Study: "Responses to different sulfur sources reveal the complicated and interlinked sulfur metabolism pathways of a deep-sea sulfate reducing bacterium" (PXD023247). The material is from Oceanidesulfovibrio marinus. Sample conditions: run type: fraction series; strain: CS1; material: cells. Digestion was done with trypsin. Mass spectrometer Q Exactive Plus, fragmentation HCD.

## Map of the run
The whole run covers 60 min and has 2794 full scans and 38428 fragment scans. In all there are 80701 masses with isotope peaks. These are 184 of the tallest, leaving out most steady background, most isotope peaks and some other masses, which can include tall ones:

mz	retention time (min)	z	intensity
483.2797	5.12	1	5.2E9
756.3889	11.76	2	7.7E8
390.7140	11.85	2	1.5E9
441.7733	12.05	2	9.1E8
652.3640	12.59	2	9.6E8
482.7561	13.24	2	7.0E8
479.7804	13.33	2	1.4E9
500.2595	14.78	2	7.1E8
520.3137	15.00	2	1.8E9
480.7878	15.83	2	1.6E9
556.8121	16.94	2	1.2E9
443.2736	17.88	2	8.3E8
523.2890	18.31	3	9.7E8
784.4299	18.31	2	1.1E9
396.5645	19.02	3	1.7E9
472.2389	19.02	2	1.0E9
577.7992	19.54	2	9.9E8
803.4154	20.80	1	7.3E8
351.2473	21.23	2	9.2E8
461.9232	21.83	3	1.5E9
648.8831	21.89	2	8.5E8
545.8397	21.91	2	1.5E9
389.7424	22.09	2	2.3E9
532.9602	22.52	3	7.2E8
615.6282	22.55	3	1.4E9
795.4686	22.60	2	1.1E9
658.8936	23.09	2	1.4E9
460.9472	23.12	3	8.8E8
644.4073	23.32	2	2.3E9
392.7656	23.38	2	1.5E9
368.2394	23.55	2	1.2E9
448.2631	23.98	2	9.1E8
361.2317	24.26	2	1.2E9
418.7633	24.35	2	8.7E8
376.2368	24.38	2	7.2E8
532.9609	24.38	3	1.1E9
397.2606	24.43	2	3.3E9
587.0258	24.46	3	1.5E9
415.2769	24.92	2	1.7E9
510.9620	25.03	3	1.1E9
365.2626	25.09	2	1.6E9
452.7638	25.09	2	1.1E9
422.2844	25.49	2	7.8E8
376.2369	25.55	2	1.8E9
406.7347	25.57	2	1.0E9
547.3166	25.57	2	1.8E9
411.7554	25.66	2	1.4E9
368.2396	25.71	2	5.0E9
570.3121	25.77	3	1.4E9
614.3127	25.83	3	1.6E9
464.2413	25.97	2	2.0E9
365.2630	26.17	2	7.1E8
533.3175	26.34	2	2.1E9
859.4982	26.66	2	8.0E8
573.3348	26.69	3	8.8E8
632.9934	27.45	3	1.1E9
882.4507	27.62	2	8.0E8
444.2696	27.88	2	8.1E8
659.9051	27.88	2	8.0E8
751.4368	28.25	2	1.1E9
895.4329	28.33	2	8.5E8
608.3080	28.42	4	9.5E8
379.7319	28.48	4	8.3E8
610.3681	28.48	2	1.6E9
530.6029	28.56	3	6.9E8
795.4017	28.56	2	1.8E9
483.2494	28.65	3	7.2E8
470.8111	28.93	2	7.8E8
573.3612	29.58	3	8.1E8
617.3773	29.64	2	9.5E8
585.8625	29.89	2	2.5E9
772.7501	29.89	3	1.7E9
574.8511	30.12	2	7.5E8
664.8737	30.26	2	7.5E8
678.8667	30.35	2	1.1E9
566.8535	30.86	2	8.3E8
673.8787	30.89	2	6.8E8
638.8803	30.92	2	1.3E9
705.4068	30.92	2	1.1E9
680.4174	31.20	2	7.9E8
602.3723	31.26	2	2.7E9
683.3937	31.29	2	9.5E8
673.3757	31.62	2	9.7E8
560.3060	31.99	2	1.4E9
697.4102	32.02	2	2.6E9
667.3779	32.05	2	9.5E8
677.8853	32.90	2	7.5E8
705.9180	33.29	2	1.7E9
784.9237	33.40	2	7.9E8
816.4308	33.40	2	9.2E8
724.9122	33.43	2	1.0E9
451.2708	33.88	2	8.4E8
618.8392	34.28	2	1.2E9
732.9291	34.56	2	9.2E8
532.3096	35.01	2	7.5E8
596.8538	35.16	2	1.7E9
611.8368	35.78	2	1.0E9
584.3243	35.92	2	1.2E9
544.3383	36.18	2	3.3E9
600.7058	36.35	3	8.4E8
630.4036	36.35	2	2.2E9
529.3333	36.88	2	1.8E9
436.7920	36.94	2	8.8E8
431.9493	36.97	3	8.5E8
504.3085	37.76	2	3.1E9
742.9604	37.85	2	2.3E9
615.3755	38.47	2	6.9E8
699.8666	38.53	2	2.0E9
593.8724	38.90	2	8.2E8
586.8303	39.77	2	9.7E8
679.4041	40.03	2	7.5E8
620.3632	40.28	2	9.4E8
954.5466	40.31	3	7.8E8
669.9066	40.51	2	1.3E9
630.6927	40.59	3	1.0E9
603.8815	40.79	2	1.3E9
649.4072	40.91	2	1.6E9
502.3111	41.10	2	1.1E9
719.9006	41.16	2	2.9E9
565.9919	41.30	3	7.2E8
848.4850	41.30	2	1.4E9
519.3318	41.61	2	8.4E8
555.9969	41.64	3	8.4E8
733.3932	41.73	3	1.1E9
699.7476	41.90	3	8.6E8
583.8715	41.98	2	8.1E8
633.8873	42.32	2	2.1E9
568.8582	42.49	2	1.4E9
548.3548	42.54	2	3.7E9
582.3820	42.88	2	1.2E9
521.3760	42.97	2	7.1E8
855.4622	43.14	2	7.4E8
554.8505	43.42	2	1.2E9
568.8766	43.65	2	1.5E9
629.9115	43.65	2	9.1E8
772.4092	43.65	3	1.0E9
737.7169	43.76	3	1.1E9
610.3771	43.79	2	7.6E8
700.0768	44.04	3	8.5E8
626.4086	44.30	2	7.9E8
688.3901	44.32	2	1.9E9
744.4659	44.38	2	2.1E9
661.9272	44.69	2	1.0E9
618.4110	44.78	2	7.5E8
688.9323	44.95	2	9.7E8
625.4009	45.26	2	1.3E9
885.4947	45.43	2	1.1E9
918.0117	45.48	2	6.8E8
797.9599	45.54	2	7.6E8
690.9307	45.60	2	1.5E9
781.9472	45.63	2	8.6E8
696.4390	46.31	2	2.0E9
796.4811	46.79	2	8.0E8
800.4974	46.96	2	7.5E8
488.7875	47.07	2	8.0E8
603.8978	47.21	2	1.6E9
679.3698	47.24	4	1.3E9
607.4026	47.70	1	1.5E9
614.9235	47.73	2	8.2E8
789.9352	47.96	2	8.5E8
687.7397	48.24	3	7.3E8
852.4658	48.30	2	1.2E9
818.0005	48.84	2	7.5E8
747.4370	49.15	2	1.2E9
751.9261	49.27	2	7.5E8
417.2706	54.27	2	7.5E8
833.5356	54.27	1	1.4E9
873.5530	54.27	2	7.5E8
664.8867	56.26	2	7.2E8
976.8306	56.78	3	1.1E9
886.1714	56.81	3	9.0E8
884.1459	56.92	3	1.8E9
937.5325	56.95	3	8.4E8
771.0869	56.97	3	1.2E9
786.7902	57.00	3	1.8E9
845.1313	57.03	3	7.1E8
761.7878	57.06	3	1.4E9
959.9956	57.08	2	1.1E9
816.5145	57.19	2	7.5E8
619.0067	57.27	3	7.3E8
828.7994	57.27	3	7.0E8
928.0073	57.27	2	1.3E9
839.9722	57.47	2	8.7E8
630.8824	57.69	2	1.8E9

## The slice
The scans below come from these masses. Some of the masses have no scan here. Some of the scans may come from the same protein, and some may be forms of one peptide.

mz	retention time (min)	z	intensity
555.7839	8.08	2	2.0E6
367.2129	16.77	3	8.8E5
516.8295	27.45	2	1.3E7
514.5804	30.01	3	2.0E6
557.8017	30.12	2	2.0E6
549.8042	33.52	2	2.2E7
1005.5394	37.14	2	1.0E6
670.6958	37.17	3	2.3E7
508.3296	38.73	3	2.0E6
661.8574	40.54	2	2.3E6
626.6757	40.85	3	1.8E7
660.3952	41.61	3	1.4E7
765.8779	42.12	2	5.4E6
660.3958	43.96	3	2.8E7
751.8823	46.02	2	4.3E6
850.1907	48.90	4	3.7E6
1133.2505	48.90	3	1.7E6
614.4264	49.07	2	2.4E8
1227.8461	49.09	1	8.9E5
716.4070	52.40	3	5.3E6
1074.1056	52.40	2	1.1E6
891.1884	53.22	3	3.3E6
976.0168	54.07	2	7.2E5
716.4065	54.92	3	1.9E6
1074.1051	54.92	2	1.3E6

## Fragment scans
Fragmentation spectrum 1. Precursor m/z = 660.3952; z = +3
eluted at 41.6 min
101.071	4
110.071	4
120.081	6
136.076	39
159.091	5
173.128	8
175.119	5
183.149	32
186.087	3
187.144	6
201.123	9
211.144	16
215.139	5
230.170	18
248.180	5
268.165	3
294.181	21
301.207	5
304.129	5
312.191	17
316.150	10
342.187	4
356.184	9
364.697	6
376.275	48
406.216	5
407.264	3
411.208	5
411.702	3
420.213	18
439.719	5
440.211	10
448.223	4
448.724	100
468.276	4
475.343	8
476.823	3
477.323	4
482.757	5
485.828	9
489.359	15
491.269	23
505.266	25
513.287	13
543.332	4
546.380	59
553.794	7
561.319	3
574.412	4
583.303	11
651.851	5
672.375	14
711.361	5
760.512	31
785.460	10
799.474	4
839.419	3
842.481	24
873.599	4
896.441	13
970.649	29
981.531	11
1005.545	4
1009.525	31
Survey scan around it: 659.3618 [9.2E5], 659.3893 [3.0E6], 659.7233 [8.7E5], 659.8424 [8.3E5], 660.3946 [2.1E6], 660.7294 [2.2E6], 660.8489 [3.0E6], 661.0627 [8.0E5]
Fragment matches: {"376.275": "y1", "489.359": "y2", "546.380": "y3", "760.512": "y5", "873.599": "y6", "970.649": "y7", "485.828": "y7²⁺", "468.276": "b2", "583.303": "b3", "711.361": "b4", "356.184": "b4²⁺", "839.419": "b5", "420.213": "b5²⁺", "896.441": "b6", "448.724": "b6²⁺", "1009.525": "b7", "505.266": "b7²⁺", "553.794": "b8²⁺", "476.823": "y7-H2O²⁺", "411.208": "b5-H2O²⁺", "411.702": "b5-NH3²⁺", "439.719": "b6-H2O²⁺", "440.211": "b6-NH3²⁺", "651.851": "b10-H2O²⁺", "981.531": "a7", "183.149": "internal-LP-CO", "186.087": "internal-QG", "187.144": "internal-IT-CO", "211.144": "internal-LP", "215.139": "internal-IT", "268.165": "internal-GLP", "294.181": "internal-PIT-H2O", "312.191": "internal-PIT", "101.071": "immonium Q", "110.071": "immonium H", "230.170": "cleaved tag", "477.323": "y7-H2O²⁺ M+1"}
Likeliest peptide: [TMT6plex]-THN[Deamidated]QQGLPITLGLK[TMT6plex]
Certainty: secure, 99%
Protein: Adenylosuccinate lyase (DQK91_02565, A0A6P1ZM09)

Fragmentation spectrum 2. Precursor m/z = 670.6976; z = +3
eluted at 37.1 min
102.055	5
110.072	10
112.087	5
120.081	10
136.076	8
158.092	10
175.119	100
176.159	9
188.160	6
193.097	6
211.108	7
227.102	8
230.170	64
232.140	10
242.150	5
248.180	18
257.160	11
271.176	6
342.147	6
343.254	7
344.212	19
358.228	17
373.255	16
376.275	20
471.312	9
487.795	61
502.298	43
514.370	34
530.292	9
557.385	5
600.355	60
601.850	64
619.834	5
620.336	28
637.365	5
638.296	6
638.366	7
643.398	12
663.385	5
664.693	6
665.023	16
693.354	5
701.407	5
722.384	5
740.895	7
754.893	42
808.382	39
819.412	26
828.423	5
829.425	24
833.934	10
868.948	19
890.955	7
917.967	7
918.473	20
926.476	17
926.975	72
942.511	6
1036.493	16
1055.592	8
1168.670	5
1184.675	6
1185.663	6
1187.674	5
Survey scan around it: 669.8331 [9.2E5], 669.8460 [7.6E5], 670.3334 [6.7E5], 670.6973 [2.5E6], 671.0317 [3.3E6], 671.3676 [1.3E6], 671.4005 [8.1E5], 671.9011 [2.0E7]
Fragment matches: {"175.119": "y1", "373.255": "y3", "502.298": "y4", "487.795": "y6²⁺", "601.850": "y8²⁺", "740.895": "y10²⁺", "833.934": "y11²⁺", "344.212": "b1", "530.292": "b2", "693.354": "b3", "808.382": "b4", "1036.493": "b6", "754.893": "b8²⁺", "819.412": "b9²⁺", "868.948": "b10²⁺", "158.092": "y1-NH3", "257.160": "y2-NH3", "1184.675": "y8-H2O", "1185.663": "y8-NH3", "664.693": "parent-H2O³⁺", "665.023": "parent-NH3³⁺", "701.407": "internal-DLDK[TMT6plex]", "102.055": "immonium E", "112.087": "immonium R-NH3", "136.076": "immonium Y", "230.170": "cleaved tag"}
Likeliest peptide: [TMT6plex]-NWYDLDK[TMT6plex]DEVVR
Certainty: secure, 99%
Protein: Phosphoribosyltransferase (DQK91_16035, A0A6P1ZDC2)

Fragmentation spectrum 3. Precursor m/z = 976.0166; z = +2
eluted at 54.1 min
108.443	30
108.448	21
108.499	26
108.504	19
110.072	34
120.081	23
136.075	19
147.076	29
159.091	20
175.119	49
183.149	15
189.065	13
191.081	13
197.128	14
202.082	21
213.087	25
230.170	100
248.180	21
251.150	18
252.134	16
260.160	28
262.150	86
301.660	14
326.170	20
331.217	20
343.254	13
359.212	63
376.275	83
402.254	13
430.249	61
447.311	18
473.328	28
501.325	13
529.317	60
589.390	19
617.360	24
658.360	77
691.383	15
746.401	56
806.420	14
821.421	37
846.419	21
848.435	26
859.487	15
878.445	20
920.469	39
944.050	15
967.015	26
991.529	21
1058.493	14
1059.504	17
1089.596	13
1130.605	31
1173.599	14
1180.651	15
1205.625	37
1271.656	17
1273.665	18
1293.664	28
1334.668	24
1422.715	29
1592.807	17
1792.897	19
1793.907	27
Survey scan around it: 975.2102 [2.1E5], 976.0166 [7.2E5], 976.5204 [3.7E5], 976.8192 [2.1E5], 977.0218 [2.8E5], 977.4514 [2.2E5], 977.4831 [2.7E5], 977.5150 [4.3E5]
Fragment matches: {"175.119": "y1", "262.150": "y2", "617.360": "y5", "746.401": "y6", "1130.605": "y10", "1293.664": "y11", "1422.715": "y12", "1592.807": "y14", "359.212": "b1", "430.249": "b2", "529.317": "b3", "658.360": "b4", "821.421": "b5", "878.445": "b6", "991.529": "b7", "1205.625": "b9", "1334.668": "b10", "331.217": "a1", "402.254": "a2", "501.325": "a3", "967.015": "parent-H2O²⁺", "136.075": "immonium Y", "230.170": "cleaved tag"}
Likeliest peptide: [TMT6plex]-EAVEYGLVDEILESR
Certainty: secure, 99%
Protein: ATP-dependent Clp protease proteolytic subunit (clpP, A0A6P1ZFE2)

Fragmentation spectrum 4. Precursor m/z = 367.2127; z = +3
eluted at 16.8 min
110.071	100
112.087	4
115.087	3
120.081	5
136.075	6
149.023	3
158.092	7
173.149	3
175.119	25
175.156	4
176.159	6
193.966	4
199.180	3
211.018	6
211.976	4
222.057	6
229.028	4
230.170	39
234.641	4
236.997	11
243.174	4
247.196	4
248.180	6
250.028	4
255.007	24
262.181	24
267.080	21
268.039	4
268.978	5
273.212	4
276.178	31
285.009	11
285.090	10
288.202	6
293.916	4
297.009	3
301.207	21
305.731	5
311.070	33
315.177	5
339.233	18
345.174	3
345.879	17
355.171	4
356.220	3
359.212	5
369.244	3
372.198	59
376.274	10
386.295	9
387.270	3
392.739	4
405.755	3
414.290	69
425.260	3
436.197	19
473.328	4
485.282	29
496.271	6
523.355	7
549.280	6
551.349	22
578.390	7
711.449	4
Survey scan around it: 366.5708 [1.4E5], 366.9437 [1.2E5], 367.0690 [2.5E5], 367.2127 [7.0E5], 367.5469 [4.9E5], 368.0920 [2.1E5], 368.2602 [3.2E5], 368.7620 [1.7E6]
Fragment matches: {"175.119": "y1", "436.197": "y4", "549.280": "y5", "301.207": "b1", "414.290": "b2", "551.349": "b3", "276.178": "b3²⁺", "158.092": "y1-NH3", "315.177": "y3-CH4SO", "372.198": "y4-CH4SO", "485.282": "y5-CH4SO", "273.212": "a1", "386.295": "a2", "523.355": "a3", "345.879": "parent-CH4SO³⁺", "110.071": "immonium H", "112.087": "immonium R-NH3", "230.170": "cleaved tag"}
Likeliest peptide: [TMT6plex]-ALHLGGM[Oxidation]R
Certainty: secure, 98%
Protein: LysR family transcriptional regulator ArgP (E8L03_14560, A0ABX6NIU9)

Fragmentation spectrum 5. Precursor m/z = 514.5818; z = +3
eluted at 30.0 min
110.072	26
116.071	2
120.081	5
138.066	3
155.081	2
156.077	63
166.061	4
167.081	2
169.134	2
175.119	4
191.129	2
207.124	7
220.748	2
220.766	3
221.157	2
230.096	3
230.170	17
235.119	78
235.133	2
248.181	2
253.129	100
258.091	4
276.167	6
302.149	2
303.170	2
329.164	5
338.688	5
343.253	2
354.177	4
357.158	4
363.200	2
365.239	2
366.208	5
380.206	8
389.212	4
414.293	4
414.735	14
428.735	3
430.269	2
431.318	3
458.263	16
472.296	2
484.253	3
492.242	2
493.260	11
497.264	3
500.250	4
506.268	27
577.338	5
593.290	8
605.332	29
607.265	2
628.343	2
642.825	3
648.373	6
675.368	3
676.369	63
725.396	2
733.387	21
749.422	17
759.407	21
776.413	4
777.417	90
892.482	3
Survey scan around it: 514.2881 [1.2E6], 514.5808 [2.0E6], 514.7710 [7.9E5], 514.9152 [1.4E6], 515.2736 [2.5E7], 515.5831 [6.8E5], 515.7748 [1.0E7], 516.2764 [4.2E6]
Fragment matches: nothing assigned
Likeliest peptide: no peptide assigned

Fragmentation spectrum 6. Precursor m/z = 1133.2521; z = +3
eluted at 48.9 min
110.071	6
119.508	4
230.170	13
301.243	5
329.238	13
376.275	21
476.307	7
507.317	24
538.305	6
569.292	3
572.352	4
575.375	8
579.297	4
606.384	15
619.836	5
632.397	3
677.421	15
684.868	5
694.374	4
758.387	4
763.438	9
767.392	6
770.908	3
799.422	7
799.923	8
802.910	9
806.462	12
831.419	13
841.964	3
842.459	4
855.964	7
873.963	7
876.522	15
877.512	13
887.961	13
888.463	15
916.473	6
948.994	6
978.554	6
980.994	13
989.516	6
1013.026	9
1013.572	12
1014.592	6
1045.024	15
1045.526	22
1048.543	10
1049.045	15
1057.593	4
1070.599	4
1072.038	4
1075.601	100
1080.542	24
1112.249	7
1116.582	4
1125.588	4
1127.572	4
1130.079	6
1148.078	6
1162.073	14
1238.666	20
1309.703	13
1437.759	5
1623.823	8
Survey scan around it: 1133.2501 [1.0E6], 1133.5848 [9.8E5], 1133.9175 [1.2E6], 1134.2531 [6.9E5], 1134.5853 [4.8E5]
Fragment matches: {"376.275": "y1", "507.317": "y2", "606.384": "y3", "677.421": "y4", "806.462": "y5", "978.554": "y7", "1075.601": "y8", "538.305": "y8²⁺", "1238.666": "y9", "619.836": "y9²⁺", "1309.703": "y10", "1437.759": "y11", "1623.823": "y13", "329.238": "b1", "476.307": "b2", "575.375": "b3", "632.397": "b4", "763.438": "b5", "876.522": "b6", "1013.572": "b7", "1070.599": "b8", "767.392": "b13²⁺", "802.910": "b14²⁺", "831.419": "b15²⁺", "887.961": "b16²⁺", "916.473": "b17²⁺", "980.994": "b18²⁺", "1045.024": "b19²⁺", "1080.542": "b20²⁺", "1162.073": "b21²⁺", "1057.593": "y8-H2O", "888.463": "y15-H2O²⁺", "684.868": "b12-H2O²⁺", "758.387": "b13-H2O²⁺", "1072.038": "b20-NH3²⁺", "301.243": "a1", "1127.572": "parent-NH3³⁺", "569.292": "internal-PTAEAV", "110.071": "immonium H", "230.170": "cleaved tag", "1045.526": "b19²⁺ M+1"}
Likeliest peptide: [TMT6plex]-VFVGMLHGGTGTM[Oxidation]AGLGEQAYPTAEAVMK[TMT6plex]
Certainty: secure, 99%
Protein: Adenylosuccinate lyase (DQK91_02565, A0A6P1ZM09)

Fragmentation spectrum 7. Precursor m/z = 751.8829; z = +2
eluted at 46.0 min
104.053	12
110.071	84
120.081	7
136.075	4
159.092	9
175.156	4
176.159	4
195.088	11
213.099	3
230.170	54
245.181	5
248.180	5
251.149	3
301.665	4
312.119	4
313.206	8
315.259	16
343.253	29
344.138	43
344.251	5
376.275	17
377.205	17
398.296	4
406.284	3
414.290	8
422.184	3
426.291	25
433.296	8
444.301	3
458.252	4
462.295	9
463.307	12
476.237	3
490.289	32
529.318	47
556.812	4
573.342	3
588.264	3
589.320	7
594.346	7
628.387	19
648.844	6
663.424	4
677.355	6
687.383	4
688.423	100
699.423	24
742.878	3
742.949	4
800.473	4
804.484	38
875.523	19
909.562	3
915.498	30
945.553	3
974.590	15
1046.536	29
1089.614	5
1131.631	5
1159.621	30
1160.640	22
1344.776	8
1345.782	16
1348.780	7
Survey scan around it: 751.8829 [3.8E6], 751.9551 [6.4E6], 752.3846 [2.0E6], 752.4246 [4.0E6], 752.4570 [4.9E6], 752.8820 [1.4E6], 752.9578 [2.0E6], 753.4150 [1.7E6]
Fragment matches: {"344.138": "y3", "588.264": "y5", "343.253": "b1", "444.301": "b2", "573.342": "b3", "687.383": "b4", "800.473": "b5", "915.498": "b6", "1046.536": "b7", "1159.621": "b8", "648.844": "b9²⁺", "677.355": "b10²⁺", "426.291": "b2-H2O", "315.259": "a1", "1131.631": "a8", "742.878": "parent-H2O²⁺", "104.053": "immonium M", "110.071": "immonium H", "230.170": "cleaved tag"}
Likeliest peptide: [TMT6plex]-ITENLDMLHGM
Certainty: secure, 99%
Protein: Adenylosuccinate lyase (DQK91_02565, A0A6P1ZM09)

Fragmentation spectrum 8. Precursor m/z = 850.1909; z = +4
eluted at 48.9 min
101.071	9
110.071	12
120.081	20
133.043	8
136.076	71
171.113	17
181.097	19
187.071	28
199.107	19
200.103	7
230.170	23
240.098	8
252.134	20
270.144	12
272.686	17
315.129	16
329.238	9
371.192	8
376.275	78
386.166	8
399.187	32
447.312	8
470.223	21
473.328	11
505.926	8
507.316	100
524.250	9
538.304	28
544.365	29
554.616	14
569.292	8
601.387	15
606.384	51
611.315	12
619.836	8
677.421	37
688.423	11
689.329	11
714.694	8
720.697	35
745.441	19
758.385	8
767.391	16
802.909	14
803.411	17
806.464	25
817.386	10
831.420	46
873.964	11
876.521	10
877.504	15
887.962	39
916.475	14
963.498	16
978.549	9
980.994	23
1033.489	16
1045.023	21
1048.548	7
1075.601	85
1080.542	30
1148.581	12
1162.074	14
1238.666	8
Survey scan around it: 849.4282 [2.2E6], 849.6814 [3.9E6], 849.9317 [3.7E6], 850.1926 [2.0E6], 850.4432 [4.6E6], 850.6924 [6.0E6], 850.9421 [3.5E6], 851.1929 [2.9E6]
Same neutral mass as scan 6, in a different charge state and at about the same time. The peaks in common include that scan's y3, y4, y5, y7, y8, y8²⁺, y9 and y9²⁺.
Fragment matches: {"376.275": "y1", "507.316": "y2", "606.384": "y3", "677.421": "y4", "806.464": "y5", "877.504": "y6", "978.549": "y7", "1075.601": "y8", "538.304": "y8²⁺", "1238.666": "y9", "619.836": "y9²⁺", "329.238": "b1", "876.521": "b6", "767.391": "b13²⁺", "802.909": "b14²⁺", "831.420": "b15²⁺", "887.962": "b16²⁺", "916.475": "b17²⁺", "980.994": "b18²⁺", "1045.023": "b19²⁺", "1080.542": "b20²⁺", "1162.074": "b21²⁺", "803.411": "y13-H2O²⁺", "758.385": "b13-H2O²⁺", "171.113": "internal-GL", "181.097": "internal-PT-H2O", "187.071": "internal-GE", "199.107": "internal-PT", "200.103": "internal-QA", "252.134": "internal-PTA-H2O", "270.144": "internal-PTA", "315.129": "internal-GEQ", "371.192": "internal-AEAV", "386.166": "internal-GEQA", "399.187": "internal-PTAE", "470.223": "internal-PTAEA", "569.292": "internal-PTAEAV", "101.071": "immonium Q", "110.071": "immonium H", "120.081": "immonium F", "136.076": "immonium Y", "230.170": "cleaved tag"}
Likeliest peptide: [TMT6plex]-VFVGMLHGGTGTM[Oxidation]AGLGEQAYPTAEAVMK[TMT6plex]
Certainty: probable, 90%
Could also be: [TMT6plex]-VFVGM[Oxidation]LHGGTGTMAGLGEQAYPTAEAVMK[TMT6plex] [outside chance, 10%]
Same sequence; the site is what is uncertain.
Protein: Adenylosuccinate lyase (DQK91_02565, A0A6P1ZM09)

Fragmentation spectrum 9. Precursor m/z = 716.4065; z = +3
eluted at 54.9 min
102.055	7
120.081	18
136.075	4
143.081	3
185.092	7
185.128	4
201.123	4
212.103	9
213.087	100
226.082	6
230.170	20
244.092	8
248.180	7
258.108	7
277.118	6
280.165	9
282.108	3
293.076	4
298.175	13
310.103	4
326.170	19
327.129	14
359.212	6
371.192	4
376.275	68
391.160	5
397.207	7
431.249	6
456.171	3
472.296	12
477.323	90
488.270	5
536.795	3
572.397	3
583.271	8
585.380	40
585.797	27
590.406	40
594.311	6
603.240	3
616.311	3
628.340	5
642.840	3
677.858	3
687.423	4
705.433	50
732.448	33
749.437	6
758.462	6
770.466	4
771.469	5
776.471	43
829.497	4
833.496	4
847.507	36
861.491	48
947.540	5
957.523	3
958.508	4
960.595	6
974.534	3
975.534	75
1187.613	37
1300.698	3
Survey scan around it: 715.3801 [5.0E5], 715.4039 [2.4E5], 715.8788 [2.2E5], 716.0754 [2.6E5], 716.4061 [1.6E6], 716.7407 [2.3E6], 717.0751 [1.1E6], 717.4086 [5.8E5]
Fragment matches: {"376.275": "y1", "477.323": "y2", "590.406": "y3", "705.433": "y4", "776.471": "y5", "847.507": "y6", "960.595": "y7", "359.212": "b1", "472.296": "b2", "585.380": "b3", "732.448": "b4", "861.491": "b5", "975.534": "b6", "1187.613": "b8", "1300.698": "b9", "572.397": "y3-H2O", "687.423": "y4-H2O", "758.462": "y5-H2O", "829.497": "y6-H2O", "957.523": "b6-H2O", "958.508": "b6-NH3", "833.496": "a5", "947.540": "a6", "143.081": "internal-AA", "185.092": "internal-PD-CO", "185.128": "internal-IA", "212.103": "internal-NP", "213.087": "internal-PD", "226.082": "internal-EN-H2O", "244.092": "internal-EN", "258.108": "internal-AAN[Deamidated]", "277.118": "internal-FE", "326.170": "internal-PDI", "327.129": "internal-NPD", "371.192": "internal-DIAA", "391.160": "internal-FEN", "397.207": "internal-PDIA", "456.171": "internal-ENPD", "583.271": "internal-PDIAAN[Deamidated]", "102.055": "immonium E", "120.081": "immonium F", "230.170": "cleaved tag"}
Likeliest peptide: [TMT6plex]-ELLFENPDIAAN[Deamidated]LTK[TMT6plex]
Certainty: secure, 99%
Protein: Adenylosuccinate lyase (DQK91_02565, A0A6P1ZM09)

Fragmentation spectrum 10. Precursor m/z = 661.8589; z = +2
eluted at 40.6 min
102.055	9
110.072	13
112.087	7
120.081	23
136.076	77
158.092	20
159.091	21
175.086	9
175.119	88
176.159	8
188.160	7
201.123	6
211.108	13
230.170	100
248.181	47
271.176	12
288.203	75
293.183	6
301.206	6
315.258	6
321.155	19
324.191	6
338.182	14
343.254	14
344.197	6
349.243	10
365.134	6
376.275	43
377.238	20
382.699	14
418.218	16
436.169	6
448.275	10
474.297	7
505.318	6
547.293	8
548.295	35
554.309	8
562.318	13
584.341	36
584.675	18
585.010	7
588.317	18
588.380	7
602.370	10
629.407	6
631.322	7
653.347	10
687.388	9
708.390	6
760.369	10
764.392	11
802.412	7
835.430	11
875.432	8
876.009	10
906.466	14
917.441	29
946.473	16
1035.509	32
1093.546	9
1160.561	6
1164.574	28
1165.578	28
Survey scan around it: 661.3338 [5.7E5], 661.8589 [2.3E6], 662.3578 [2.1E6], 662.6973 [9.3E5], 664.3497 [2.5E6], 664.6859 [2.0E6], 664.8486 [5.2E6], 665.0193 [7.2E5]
Fragment matches: {"175.119": "y1", "288.203": "y2", "875.432": "y7", "946.473": "y8", "377.238": "b1", "448.275": "b2", "562.318": "b3", "764.392": "b4", "835.430": "b5", "906.466": "b6", "1035.509": "b7", "158.092": "y1-NH3", "271.176": "y2-NH3", "349.243": "a1", "653.347": "parent-NH3²⁺", "102.055": "immonium E", "112.087": "immonium R-NH3", "120.081": "immonium F", "159.091": "immonium W", "230.170": "cleaved tag"}
Likeliest peptide: [TMT6plex]-FANW[Oxidation]AAELR
Certainty: probable, 90%
Protein: Adenylosuccinate lyase (DQK91_02565, A0A6P1ZM09)

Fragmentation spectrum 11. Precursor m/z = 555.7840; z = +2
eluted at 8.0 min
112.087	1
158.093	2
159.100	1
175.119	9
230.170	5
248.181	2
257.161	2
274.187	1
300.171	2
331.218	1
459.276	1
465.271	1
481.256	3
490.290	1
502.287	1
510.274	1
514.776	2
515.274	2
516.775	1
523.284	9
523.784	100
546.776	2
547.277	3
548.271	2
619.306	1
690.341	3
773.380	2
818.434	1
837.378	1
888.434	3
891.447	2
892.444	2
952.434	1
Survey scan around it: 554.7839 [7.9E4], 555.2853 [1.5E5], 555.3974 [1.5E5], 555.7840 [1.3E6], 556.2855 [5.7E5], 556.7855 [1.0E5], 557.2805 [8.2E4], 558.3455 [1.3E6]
Fragment matches: {"175.119": "y1", "274.187": "y2", "331.218": "b1", "459.276": "b2", "619.306": "b3", "690.341": "b4", "837.378": "b5", "158.093": "y1-NH3", "257.161": "y2-NH3", "773.380": "b5-CH4SO", "523.784": "parent-CH4SO²⁺", "546.776": "parent-H2O²⁺", "112.087": "immonium R-NH3", "230.170": "cleaved tag"}
Likeliest peptide: [TMT6plex]-TQC[Carbamidomethyl]AM[Oxidation]VR
Certainty: secure, 99%
Protein: Glycosyltransferase family 4 protein (E8L03_01205, A0ABX6NAK5)

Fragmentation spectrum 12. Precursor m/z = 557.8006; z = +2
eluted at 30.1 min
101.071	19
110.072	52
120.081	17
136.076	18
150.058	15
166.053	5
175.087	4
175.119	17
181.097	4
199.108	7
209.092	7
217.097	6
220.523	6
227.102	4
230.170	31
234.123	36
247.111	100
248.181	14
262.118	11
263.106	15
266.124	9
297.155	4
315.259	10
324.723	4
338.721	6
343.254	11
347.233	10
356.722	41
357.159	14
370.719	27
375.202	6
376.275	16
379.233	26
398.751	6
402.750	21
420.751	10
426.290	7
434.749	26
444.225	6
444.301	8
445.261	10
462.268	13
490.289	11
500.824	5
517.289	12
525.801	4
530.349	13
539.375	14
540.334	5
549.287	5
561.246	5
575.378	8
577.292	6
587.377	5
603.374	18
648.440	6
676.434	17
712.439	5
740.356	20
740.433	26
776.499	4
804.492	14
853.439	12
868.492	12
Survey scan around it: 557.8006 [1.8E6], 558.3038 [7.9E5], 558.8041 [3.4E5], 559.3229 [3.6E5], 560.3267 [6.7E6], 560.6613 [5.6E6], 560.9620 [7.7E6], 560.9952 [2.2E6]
Fragment matches: {"150.058": "y1", "247.111": "y2", "343.254": "b1", "490.289": "b2", "603.374": "b3", "740.433": "b4", "370.719": "b4²⁺", "868.492": "b5", "434.749": "b5²⁺", "357.159": "y3-H2O", "426.290": "b2-CH4SO", "539.375": "b3-CH4SO", "676.434": "b4-CH4SO", "804.492": "b5-CH4SO", "315.259": "a1", "575.378": "a3", "712.439": "a4", "525.801": "parent-CH4SO²⁺", "549.287": "parent-NH3²⁺", "101.071": "immonium Q", "110.072": "immonium H", "230.170": "cleaved tag"}
Likeliest peptide: [TMT6plex]-IM[Oxidation]IHQPM
Certainty: secure, 99%
Protein: ATP-dependent Clp protease proteolytic subunit (clpP, A0A6P1ZFE2)

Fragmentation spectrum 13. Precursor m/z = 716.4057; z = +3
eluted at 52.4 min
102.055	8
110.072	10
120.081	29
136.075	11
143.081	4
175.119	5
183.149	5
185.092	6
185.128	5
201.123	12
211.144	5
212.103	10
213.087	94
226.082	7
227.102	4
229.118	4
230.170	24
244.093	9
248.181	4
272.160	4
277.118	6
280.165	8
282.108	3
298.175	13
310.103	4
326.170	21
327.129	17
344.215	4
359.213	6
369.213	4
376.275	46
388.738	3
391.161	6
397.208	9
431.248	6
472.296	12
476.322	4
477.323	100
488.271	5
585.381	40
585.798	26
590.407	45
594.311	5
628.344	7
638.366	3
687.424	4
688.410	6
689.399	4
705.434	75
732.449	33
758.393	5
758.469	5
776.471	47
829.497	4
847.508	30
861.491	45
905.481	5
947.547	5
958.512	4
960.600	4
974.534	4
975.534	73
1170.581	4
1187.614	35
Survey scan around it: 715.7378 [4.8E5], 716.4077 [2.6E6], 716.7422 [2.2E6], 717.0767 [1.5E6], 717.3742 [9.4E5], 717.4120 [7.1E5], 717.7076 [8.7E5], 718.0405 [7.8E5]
The same precursor as scan 9, but 3 min earlier. Shared peaks include that scan's b8, y1, y2, y3, y4, y5, y6 and y7.
Fragment matches: {"376.275": "y1", "477.323": "y2", "590.407": "y3", "705.434": "y4", "776.471": "y5", "388.738": "y5²⁺", "847.508": "y6", "960.600": "y7", "359.213": "b1", "472.296": "b2", "585.381": "b3", "732.449": "b4", "861.491": "b5", "975.534": "b6", "1187.614": "b8", "687.424": "y4-H2O", "688.410": "y4-NH3", "344.215": "y4-H2O²⁺", "829.497": "y6-H2O", "958.512": "b6-NH3", "1170.581": "b8-NH3", "143.081": "internal-AA", "185.092": "internal-PD-CO", "185.128": "internal-IA", "201.123": "internal-DI-CO", "212.103": "internal-NP", "213.087": "internal-PD", "226.082": "internal-EN-H2O", "229.118": "internal-DI", "244.093": "internal-EN", "277.118": "internal-FE", "326.170": "internal-PDI", "327.129": "internal-NPD", "391.161": "internal-FEN", "397.208": "internal-PDIA", "102.055": "immonium E", "120.081": "immonium F", "230.170": "cleaved tag"}
Likeliest peptide: [TMT6plex]-ELLFENPDIAAN[Deamidated]LTK[TMT6plex]
Certainty: secure, 99%
Protein: Adenylosuccinate lyase (DQK91_02565, A0A6P1ZM09)

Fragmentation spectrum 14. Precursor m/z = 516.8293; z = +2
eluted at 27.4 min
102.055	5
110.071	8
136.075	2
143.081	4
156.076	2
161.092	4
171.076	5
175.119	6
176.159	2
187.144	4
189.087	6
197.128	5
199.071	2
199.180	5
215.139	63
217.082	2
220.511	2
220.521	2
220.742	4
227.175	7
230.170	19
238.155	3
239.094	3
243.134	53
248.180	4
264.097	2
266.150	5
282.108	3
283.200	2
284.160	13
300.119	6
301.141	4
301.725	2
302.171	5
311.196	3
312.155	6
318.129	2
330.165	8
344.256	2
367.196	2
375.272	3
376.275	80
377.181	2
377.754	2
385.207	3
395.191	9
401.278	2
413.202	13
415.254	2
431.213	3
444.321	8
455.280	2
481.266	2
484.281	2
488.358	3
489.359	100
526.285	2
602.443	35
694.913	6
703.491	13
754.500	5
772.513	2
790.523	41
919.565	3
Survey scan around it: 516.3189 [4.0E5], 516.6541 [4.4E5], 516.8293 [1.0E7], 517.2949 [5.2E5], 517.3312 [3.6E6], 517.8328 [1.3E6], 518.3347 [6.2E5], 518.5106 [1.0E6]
Fragment matches: {"376.275": "y1", "489.359": "y2", "602.443": "y3", "703.491": "y4", "790.523": "y5", "919.565": "y6", "243.134": "b2", "330.165": "b3", "431.213": "b4", "772.513": "y5-H2O", "312.155": "b3-H2O", "413.202": "b4-H2O", "526.285": "b5-H2O", "215.139": "a2", "302.171": "a3", "161.092": "internal-ST-CO", "171.076": "internal-ST-H2O", "189.087": "internal-ST", "199.071": "internal-ES-H2O", "199.180": "internal-LL-CO", "217.082": "internal-ES", "227.175": "internal-LL", "300.119": "internal-EST-H2O", "318.129": "internal-EST", "415.254": "internal-STLL", "102.055": "immonium E", "230.170": "cleaved tag"}
Likeliest peptide: LESTLLK[TMT6plex]
Certainty: secure, 99%
Protein: Adenylosuccinate lyase (DQK91_02565, A0A6P1ZM09)

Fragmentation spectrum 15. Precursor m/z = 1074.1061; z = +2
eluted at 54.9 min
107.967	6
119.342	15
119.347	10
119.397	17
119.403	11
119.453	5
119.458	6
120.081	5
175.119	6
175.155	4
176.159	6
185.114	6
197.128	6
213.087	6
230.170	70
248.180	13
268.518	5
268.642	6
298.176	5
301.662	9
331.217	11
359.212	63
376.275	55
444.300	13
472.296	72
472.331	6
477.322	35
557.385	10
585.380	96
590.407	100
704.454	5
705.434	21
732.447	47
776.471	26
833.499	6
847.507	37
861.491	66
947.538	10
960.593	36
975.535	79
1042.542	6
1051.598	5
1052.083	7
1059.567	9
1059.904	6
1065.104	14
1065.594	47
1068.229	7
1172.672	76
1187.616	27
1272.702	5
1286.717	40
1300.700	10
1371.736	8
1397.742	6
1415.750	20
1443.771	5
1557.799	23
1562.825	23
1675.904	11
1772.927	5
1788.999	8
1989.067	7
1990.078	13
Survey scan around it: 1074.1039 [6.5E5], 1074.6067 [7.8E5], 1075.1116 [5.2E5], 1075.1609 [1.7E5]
The same neutral mass as scan 9, in a different charge state and at about the same time. Shared peaks include that scan's b9, y1, y2, y3, y4, y5, y6 and y7.
Fragment matches: {"376.275": "y1", "477.322": "y2", "590.407": "y3", "705.434": "y4", "776.471": "y5", "847.507": "y6", "960.593": "y7", "1172.672": "y9", "1286.717": "y10", "1415.750": "y11", "1562.825": "y12", "1675.904": "y13", "1788.999": "y14", "359.212": "b1", "472.296": "b2", "585.380": "b3", "732.447": "b4", "861.491": "b5", "975.535": "b6", "1187.616": "b8", "1300.700": "b9", "1371.736": "b10", "1557.799": "b12", "1397.742": "y11-H2O", "331.217": "a1", "444.300": "a2", "557.385": "a3", "704.454": "a4", "833.499": "a5", "947.538": "a6", "1272.702": "a9", "1065.104": "parent-H2O²⁺", "1065.594": "parent-NH3²⁺", "213.087": "internal-PD", "120.081": "immonium F", "230.170": "cleaved tag"}
Likeliest peptide: [TMT6plex]-ELLFENPDIAAN[Deamidated]LTK[TMT6plex]
Certainty: secure, 99%
Protein: Adenylosuccinate lyase (DQK91_02565, A0A6P1ZM09)

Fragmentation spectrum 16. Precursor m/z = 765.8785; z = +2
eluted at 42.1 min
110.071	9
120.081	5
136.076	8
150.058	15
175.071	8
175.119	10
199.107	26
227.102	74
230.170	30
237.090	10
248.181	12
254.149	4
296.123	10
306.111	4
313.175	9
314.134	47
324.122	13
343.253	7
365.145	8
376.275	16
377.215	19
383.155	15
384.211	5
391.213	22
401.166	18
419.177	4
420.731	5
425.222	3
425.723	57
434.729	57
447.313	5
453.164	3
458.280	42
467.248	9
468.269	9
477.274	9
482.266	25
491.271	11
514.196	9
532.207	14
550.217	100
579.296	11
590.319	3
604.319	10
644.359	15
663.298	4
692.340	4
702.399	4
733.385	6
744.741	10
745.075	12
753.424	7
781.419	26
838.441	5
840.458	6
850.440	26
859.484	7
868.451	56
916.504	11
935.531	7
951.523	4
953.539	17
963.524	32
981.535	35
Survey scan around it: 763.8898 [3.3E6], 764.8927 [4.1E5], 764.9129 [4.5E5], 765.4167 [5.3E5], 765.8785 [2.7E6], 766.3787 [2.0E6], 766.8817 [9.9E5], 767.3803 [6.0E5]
Fragment matches: {"150.058": "y1", "237.090": "y2", "324.122": "y3", "453.164": "y4", "550.217": "y5", "663.298": "y6", "343.253": "b1", "458.280": "b2", "644.359": "b3", "781.419": "b4", "868.451": "b5", "434.729": "b5²⁺", "981.535": "b6", "491.271": "b6²⁺", "604.319": "b8²⁺", "306.111": "y3-H2O", "532.207": "y5-H2O", "850.440": "b5-H2O", "425.723": "b5-H2O²⁺", "963.524": "b6-H2O", "482.266": "b6-H2O²⁺", "753.424": "a4", "840.458": "a5", "953.539": "a6", "175.071": "internal-SS", "199.107": "internal-PE-CO", "227.102": "internal-PE", "296.123": "internal-PES-H2O", "314.134": "internal-PES", "401.166": "internal-PESS", "110.071": "immonium H", "230.170": "cleaved tag"}
Likeliest peptide: [TMT6plex]-LDWHSIPESSM
Certainty: secure, 99%
Protein: Adenylosuccinate lyase (DQK91_02565, A0A6P1ZM09)

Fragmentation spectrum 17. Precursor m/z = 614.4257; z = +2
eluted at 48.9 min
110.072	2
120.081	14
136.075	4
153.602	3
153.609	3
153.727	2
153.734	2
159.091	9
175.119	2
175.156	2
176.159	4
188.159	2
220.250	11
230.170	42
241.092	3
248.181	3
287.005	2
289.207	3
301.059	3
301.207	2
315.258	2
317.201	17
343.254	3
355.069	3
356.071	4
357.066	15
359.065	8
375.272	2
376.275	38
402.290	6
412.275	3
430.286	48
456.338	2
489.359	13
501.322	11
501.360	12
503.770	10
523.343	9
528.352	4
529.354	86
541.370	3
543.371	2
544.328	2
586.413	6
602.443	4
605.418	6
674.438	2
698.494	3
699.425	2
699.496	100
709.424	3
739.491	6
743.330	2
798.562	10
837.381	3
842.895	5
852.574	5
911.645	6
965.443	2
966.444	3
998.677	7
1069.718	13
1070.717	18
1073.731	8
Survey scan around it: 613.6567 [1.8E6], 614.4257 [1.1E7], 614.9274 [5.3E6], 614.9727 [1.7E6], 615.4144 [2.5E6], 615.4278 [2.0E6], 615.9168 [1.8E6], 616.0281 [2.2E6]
Fragment matches: {"376.275": "y1", "489.359": "y2", "602.443": "y3", "699.496": "y4", "798.562": "y5", "911.645": "y6", "317.201": "b1", "430.286": "b2", "529.354": "b3", "739.491": "b5", "852.574": "b6", "412.275": "b2-H2O", "289.207": "a1", "402.290": "a2", "501.360": "a3", "605.418": "parent-H2O²⁺", "230.170": "cleaved tag"}
Likeliest peptide: [TMT6plex]-SLVPLLK[TMT6plex]
Certainty: secure, 99%
Protein: Adenylosuccinate lyase (DQK91_02565, A0A6P1ZM09)

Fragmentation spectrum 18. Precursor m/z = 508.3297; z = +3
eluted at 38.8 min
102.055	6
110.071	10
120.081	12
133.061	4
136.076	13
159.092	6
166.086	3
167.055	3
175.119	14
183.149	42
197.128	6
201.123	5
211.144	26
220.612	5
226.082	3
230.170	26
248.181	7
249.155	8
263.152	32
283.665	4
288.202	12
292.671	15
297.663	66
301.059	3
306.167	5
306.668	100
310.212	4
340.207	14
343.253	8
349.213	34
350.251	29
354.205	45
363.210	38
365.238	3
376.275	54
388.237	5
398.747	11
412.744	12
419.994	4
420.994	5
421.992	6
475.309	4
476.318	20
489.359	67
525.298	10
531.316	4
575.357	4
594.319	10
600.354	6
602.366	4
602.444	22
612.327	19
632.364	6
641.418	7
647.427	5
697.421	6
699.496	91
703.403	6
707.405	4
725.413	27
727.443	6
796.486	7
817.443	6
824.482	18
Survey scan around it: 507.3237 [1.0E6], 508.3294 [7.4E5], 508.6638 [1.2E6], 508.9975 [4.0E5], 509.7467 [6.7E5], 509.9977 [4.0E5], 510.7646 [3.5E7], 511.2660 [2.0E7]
Relative to scan 17, the neutral mass is about 295.13 Da heavier. Shared peaks include that scan's y1, y2, y3 and y4. Moved by the same mass: that scan's b1 to 612.327 (b4 here), b2 to 725.413 (b5 here), b3 to 824.482 (b6 here).
Fragment matches: {"376.275": "y1", "489.359": "y2", "602.444": "y3", "699.496": "y4", "350.251": "y4²⁺", "388.237": "b2", "525.298": "b3", "263.152": "b3²⁺", "612.327": "b4", "306.668": "b4²⁺", "725.413": "b5", "363.210": "b5²⁺", "824.482": "b6", "412.744": "b6²⁺", "594.319": "b4-H2O", "297.663": "b4-H2O²⁺", "707.405": "b5-H2O", "354.205": "b5-H2O²⁺", "697.421": "a5", "796.486": "a6", "183.149": "internal-PL-CO", "197.128": "internal-VP", "201.123": "internal-SL", "211.144": "internal-PL", "310.212": "internal-LVP", "110.071": "immonium H", "230.170": "cleaved tag"}
Likeliest peptide: [TMT6plex]-TGHSLVPLLK[TMT6plex]
Certainty: secure, 99%
Protein: Adenylosuccinate lyase (DQK91_02565, A0A6P1ZM09)

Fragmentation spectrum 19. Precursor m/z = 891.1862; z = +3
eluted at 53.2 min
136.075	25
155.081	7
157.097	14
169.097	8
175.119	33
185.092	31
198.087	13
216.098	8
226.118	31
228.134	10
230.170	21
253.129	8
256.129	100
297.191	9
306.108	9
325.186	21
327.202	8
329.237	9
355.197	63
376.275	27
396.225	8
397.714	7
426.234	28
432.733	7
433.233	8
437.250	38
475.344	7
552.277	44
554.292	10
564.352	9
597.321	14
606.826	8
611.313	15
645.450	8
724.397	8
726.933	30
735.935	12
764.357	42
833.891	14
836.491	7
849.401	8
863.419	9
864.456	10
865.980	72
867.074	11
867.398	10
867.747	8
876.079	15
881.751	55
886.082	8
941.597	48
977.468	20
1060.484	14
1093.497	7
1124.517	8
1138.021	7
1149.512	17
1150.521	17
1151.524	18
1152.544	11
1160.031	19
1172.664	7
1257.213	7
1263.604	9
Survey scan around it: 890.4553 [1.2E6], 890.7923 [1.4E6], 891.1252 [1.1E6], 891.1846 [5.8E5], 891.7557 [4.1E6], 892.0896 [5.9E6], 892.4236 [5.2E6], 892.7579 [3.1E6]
Fragment matches: {"376.275": "y1", "475.344": "y2", "645.450": "y4", "941.597": "y7", "724.397": "y11²⁺", "329.237": "b1", "564.352": "b8²⁺", "726.933": "b11²⁺", "865.980": "b13²⁺", "136.075": "immonium Y", "230.170": "cleaved tag"}
Likeliest peptide: [TMT6plex]-VSELISLRPLDYDPQAGLVK[TMT6plex]
Certainty: probable, 85%
Protein: Tyrosine recombinase XerC (xerD, A0ABX6NBY9)

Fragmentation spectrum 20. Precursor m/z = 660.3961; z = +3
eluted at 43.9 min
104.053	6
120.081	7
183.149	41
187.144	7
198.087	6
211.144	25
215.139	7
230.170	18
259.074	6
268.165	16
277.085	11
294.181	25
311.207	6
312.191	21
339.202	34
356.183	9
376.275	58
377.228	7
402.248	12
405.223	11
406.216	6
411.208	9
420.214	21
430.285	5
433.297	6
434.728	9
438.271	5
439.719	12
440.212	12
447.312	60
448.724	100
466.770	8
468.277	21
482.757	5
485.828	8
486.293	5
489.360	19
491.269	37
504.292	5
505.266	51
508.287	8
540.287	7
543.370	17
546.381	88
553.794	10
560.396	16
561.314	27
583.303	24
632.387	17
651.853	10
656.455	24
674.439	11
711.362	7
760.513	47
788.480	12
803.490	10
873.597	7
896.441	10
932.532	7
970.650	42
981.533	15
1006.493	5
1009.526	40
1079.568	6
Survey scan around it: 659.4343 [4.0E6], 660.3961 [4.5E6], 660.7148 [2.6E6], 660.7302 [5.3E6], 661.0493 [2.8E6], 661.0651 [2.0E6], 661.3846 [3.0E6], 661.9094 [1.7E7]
Same precursor as scan 1, but 2 min later. The peaks in common include that scan's b8²⁺, y1, y2, y3, y5, y6, y7 and y7²⁺.
Fragment matches: {"376.275": "y1", "489.360": "y2", "546.381": "y3", "760.513": "y5", "873.597": "y6", "970.650": "y7", "485.828": "y7²⁺", "468.277": "b2", "583.303": "b3", "711.362": "b4", "356.183": "b4²⁺", "420.214": "b5²⁺", "896.441": "b6", "448.724": "b6²⁺", "1009.526": "b7", "505.266": "b7²⁺", "553.794": "b8²⁺", "411.208": "b5-H2O²⁺", "439.719": "b6-H2O²⁺", "440.212": "b6-NH3²⁺", "651.853": "b10-H2O²⁺", "981.533": "a7", "183.149": "internal-LP-CO", "187.144": "internal-IT-CO", "211.144": "internal-LP", "215.139": "internal-IT", "268.165": "internal-GLP", "294.181": "internal-PIT-H2O", "312.191": "internal-PIT", "230.170": "cleaved tag"}
Likeliest peptide: [TMT6plex]-THN[Deamidated]QQGLPITLGLK[TMT6plex]
Certainty: secure, 99%
Protein: Adenylosuccinate lyase (DQK91_02565, A0A6P1ZM09)

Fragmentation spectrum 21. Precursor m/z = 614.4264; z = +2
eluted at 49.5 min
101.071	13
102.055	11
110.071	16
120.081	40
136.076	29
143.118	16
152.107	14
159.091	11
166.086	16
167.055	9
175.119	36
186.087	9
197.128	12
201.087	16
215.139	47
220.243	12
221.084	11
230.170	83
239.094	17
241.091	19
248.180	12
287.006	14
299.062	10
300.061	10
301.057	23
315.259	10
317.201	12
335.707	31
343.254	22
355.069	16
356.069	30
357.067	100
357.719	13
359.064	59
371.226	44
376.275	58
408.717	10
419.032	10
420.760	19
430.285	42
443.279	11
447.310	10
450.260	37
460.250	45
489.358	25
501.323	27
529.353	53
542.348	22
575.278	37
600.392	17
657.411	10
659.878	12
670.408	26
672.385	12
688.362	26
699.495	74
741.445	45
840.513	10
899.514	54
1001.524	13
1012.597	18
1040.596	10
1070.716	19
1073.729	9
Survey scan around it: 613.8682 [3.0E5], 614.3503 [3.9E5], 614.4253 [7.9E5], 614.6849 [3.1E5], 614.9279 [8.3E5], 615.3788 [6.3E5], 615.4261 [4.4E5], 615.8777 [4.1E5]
Same precursor as scan 17. Recurring here: that scan's b1, b2, b3, y1, y2 and y4.
Fragment matches: {"376.275": "y1", "489.358": "y2", "699.495": "y4", "317.201": "b1", "430.285": "b2", "529.353": "b3", "230.170": "cleaved tag"}
Likeliest peptide: [TMT6plex]-SLVPLLK[TMT6plex]
Certainty: probable, 95%
Protein: Adenylosuccinate lyase (DQK91_02565, A0A6P1ZM09)

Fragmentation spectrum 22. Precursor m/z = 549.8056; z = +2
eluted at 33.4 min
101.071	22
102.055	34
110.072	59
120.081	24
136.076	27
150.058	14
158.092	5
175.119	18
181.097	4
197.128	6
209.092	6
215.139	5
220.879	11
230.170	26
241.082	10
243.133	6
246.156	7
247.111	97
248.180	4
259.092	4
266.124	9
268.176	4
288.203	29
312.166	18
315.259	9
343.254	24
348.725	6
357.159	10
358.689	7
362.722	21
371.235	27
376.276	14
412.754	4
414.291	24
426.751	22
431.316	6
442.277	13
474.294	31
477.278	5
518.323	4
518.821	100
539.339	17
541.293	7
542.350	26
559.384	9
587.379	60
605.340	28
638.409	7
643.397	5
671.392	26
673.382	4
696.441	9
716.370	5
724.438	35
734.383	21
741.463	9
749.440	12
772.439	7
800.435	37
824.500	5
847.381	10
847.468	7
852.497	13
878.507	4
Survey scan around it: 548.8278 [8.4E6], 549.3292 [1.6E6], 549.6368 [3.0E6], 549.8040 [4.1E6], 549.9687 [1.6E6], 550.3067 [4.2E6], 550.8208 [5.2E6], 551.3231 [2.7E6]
Against scan 12, the neutral mass is about 15.99 Da lighter. Recurring here: that scan's b1, y1 and y2. Shifted by that mass, divided by the ion's charge: scan 12's b2 to 474.294, b3 to 587.379, b4 to 724.438, b4²⁺ to 362.722, b5 to 852.497.
Fragment matches: {"150.058": "y1", "247.111": "y2", "343.254": "b1", "474.294": "b2", "587.379": "b3", "724.438": "b4", "362.722": "b4²⁺", "852.497": "b5", "426.751": "b5²⁺", "357.159": "y3-H2O", "315.259": "a1", "559.384": "a3", "696.441": "a4", "824.500": "a5", "541.293": "parent-NH3²⁺", "101.071": "immonium Q", "110.072": "immonium H", "230.170": "cleaved tag"}
Likeliest peptide: [TMT6plex]-IMIHQPM
Certainty: secure, 98%
Protein: ATP-dependent Clp protease proteolytic subunit (clpP, A0A6P1ZFE2)

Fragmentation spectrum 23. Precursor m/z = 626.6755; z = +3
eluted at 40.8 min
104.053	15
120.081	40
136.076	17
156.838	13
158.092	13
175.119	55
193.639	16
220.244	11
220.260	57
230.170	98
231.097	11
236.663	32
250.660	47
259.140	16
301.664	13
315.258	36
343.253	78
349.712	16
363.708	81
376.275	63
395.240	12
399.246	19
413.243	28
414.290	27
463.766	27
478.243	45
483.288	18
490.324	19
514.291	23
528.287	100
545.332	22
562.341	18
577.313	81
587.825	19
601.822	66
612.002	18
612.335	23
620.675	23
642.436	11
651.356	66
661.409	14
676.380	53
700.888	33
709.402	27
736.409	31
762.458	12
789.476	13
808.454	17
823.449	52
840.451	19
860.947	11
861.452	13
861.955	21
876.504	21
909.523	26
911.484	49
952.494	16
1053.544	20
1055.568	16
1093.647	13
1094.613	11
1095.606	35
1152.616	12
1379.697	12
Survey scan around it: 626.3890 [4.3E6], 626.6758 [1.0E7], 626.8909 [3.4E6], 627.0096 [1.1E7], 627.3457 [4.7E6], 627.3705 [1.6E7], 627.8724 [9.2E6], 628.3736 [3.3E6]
Fragment matches: {"175.119": "y1", "478.243": "y4", "577.313": "y5", "676.380": "y6", "823.449": "y7", "952.494": "y8", "1053.544": "y9", "1152.616": "y10", "193.639": "b1²⁺", "250.660": "b2²⁺", "363.708": "b4²⁺", "413.243": "b5²⁺", "463.766": "b6²⁺", "1055.568": "b7", "528.287": "b7²⁺", "601.822": "b8²⁺", "651.356": "b9²⁺", "700.888": "b10²⁺", "736.409": "b11²⁺", "158.092": "y1-NH3", "259.140": "y2-NH3", "483.288": "b2-NH3", "808.454": "b5-NH3", "620.675": "parent-H2O³⁺", "231.097": "internal-TE", "104.053": "immonium M", "120.081": "immonium F", "230.170": "cleaved tag"}
Likeliest peptide: [TMT6plex]-RNPEVTEFVVAMTR
Certainty: secure, 99%
Protein: Adenylosuccinate lyase (DQK91_02565, A0A6P1ZM09)

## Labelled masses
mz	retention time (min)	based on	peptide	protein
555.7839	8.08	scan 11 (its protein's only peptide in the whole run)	[TMT6plex]-TQC[Carbamidomethyl]AM[Oxidation]VR	Glycosyltransferase family 4 protein (A0ABX6NAK5) (rests on one peptide)
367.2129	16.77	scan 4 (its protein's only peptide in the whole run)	[TMT6plex]-ALHLGGM[Oxidation]R	LysR family transcriptional regulator ArgP (A0ABX6NIU9) (rests on one peptide)
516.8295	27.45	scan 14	LESTLLK[TMT6plex]	Adenylosuccinate lyase (A0A6P1ZM09)
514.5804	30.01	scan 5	no label	-
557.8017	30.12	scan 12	[TMT6plex]-IM[Oxidation]IHQPM	clpP
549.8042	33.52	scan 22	[TMT6plex]-IMIHQPM	clpP
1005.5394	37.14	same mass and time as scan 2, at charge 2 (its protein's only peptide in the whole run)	[TMT6plex]-NWYDLDK[TMT6plex]DEVVR	Phosphoribosyltransferase (A0A6P1ZDC2) (rests on one peptide)
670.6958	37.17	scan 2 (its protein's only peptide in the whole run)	[TMT6plex]-NWYDLDK[TMT6plex]DEVVR	Phosphoribosyltransferase (A0A6P1ZDC2) (rests on one peptide)
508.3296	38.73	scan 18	[TMT6plex]-TGHSLVPLLK[TMT6plex]	Adenylosuccinate lyase (A0A6P1ZM09)
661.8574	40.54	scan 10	[TMT6plex]-FANW[Oxidation]AAELR	Adenylosuccinate lyase (A0A6P1ZM09)
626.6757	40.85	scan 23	[TMT6plex]-RNPEVTEFVVAMTR	Adenylosuccinate lyase (A0A6P1ZM09)
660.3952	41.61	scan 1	[TMT6plex]-THN[Deamidated]QQGLPITLGLK[TMT6plex]	Adenylosuccinate lyase (A0A6P1ZM09)
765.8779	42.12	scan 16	[TMT6plex]-LDWHSIPESSM	Adenylosuccinate lyase (A0A6P1ZM09)
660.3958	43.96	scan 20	[TMT6plex]-THN[Deamidated]QQGLPITLGLK[TMT6plex]	Adenylosuccinate lyase (A0A6P1ZM09)
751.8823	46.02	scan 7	[TMT6plex]-ITENLDMLHGM	Adenylosuccinate lyase (A0A6P1ZM09)
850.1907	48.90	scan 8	[TMT6plex]-VFVGMLHGGTGTM[Oxidation]AGLGEQAYPTAEAVMK[TMT6plex] (site uncertain)	Adenylosuccinate lyase (A0A6P1ZM09)
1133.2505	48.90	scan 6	[TMT6plex]-VFVGMLHGGTGTM[Oxidation]AGLGEQAYPTAEAVMK[TMT6plex]	Adenylosuccinate lyase (A0A6P1ZM09)
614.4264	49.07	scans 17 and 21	[TMT6plex]-SLVPLLK[TMT6plex]	Adenylosuccinate lyase (A0A6P1ZM09)
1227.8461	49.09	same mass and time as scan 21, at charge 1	[TMT6plex]-SLVPLLK[TMT6plex]	Adenylosuccinate lyase (A0A6P1ZM09)
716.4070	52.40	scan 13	[TMT6plex]-ELLFENPDIAAN[Deamidated]LTK[TMT6plex]	Adenylosuccinate lyase (A0A6P1ZM09)
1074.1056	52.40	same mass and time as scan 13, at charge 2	[TMT6plex]-ELLFENPDIAAN[Deamidated]LTK[TMT6plex]	Adenylosuccinate lyase (A0A6P1ZM09)
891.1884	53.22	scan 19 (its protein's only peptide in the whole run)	[TMT6plex]-VSELISLRPLDYDPQAGLVK[TMT6plex]	xerD (rests on one peptide)
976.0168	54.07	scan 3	[TMT6plex]-EAVEYGLVDEILESR	clpP
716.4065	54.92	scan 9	[TMT6plex]-ELLFENPDIAAN[Deamidated]LTK[TMT6plex]	Adenylosuccinate lyase (A0A6P1ZM09)
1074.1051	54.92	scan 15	[TMT6plex]-ELLFENPDIAAN[Deamidated]LTK[TMT6plex]	Adenylosuccinate lyase (A0A6P1ZM09)

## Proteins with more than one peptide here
- Scans 1, 6, 7, 8, 9, 10, 13, 14, 15, 16, 17, 18, 20, 21 and 23: 10 peptides of Adenylosuccinate lyase (DQK91_02565, A0A6P1ZM09). These scans cover residues 78-87, 133-139, 153-175, 188-216, 284-297, 323-333, 356-366 and 406-420 of its 460 residues.
- Scans 3, 12 and 22: 2 peptides of ATP-dependent Clp protease proteolytic subunit (clpP, A0A6P1ZFE2). These scans cover residues 122-128 and 181-195 of its 200 residues.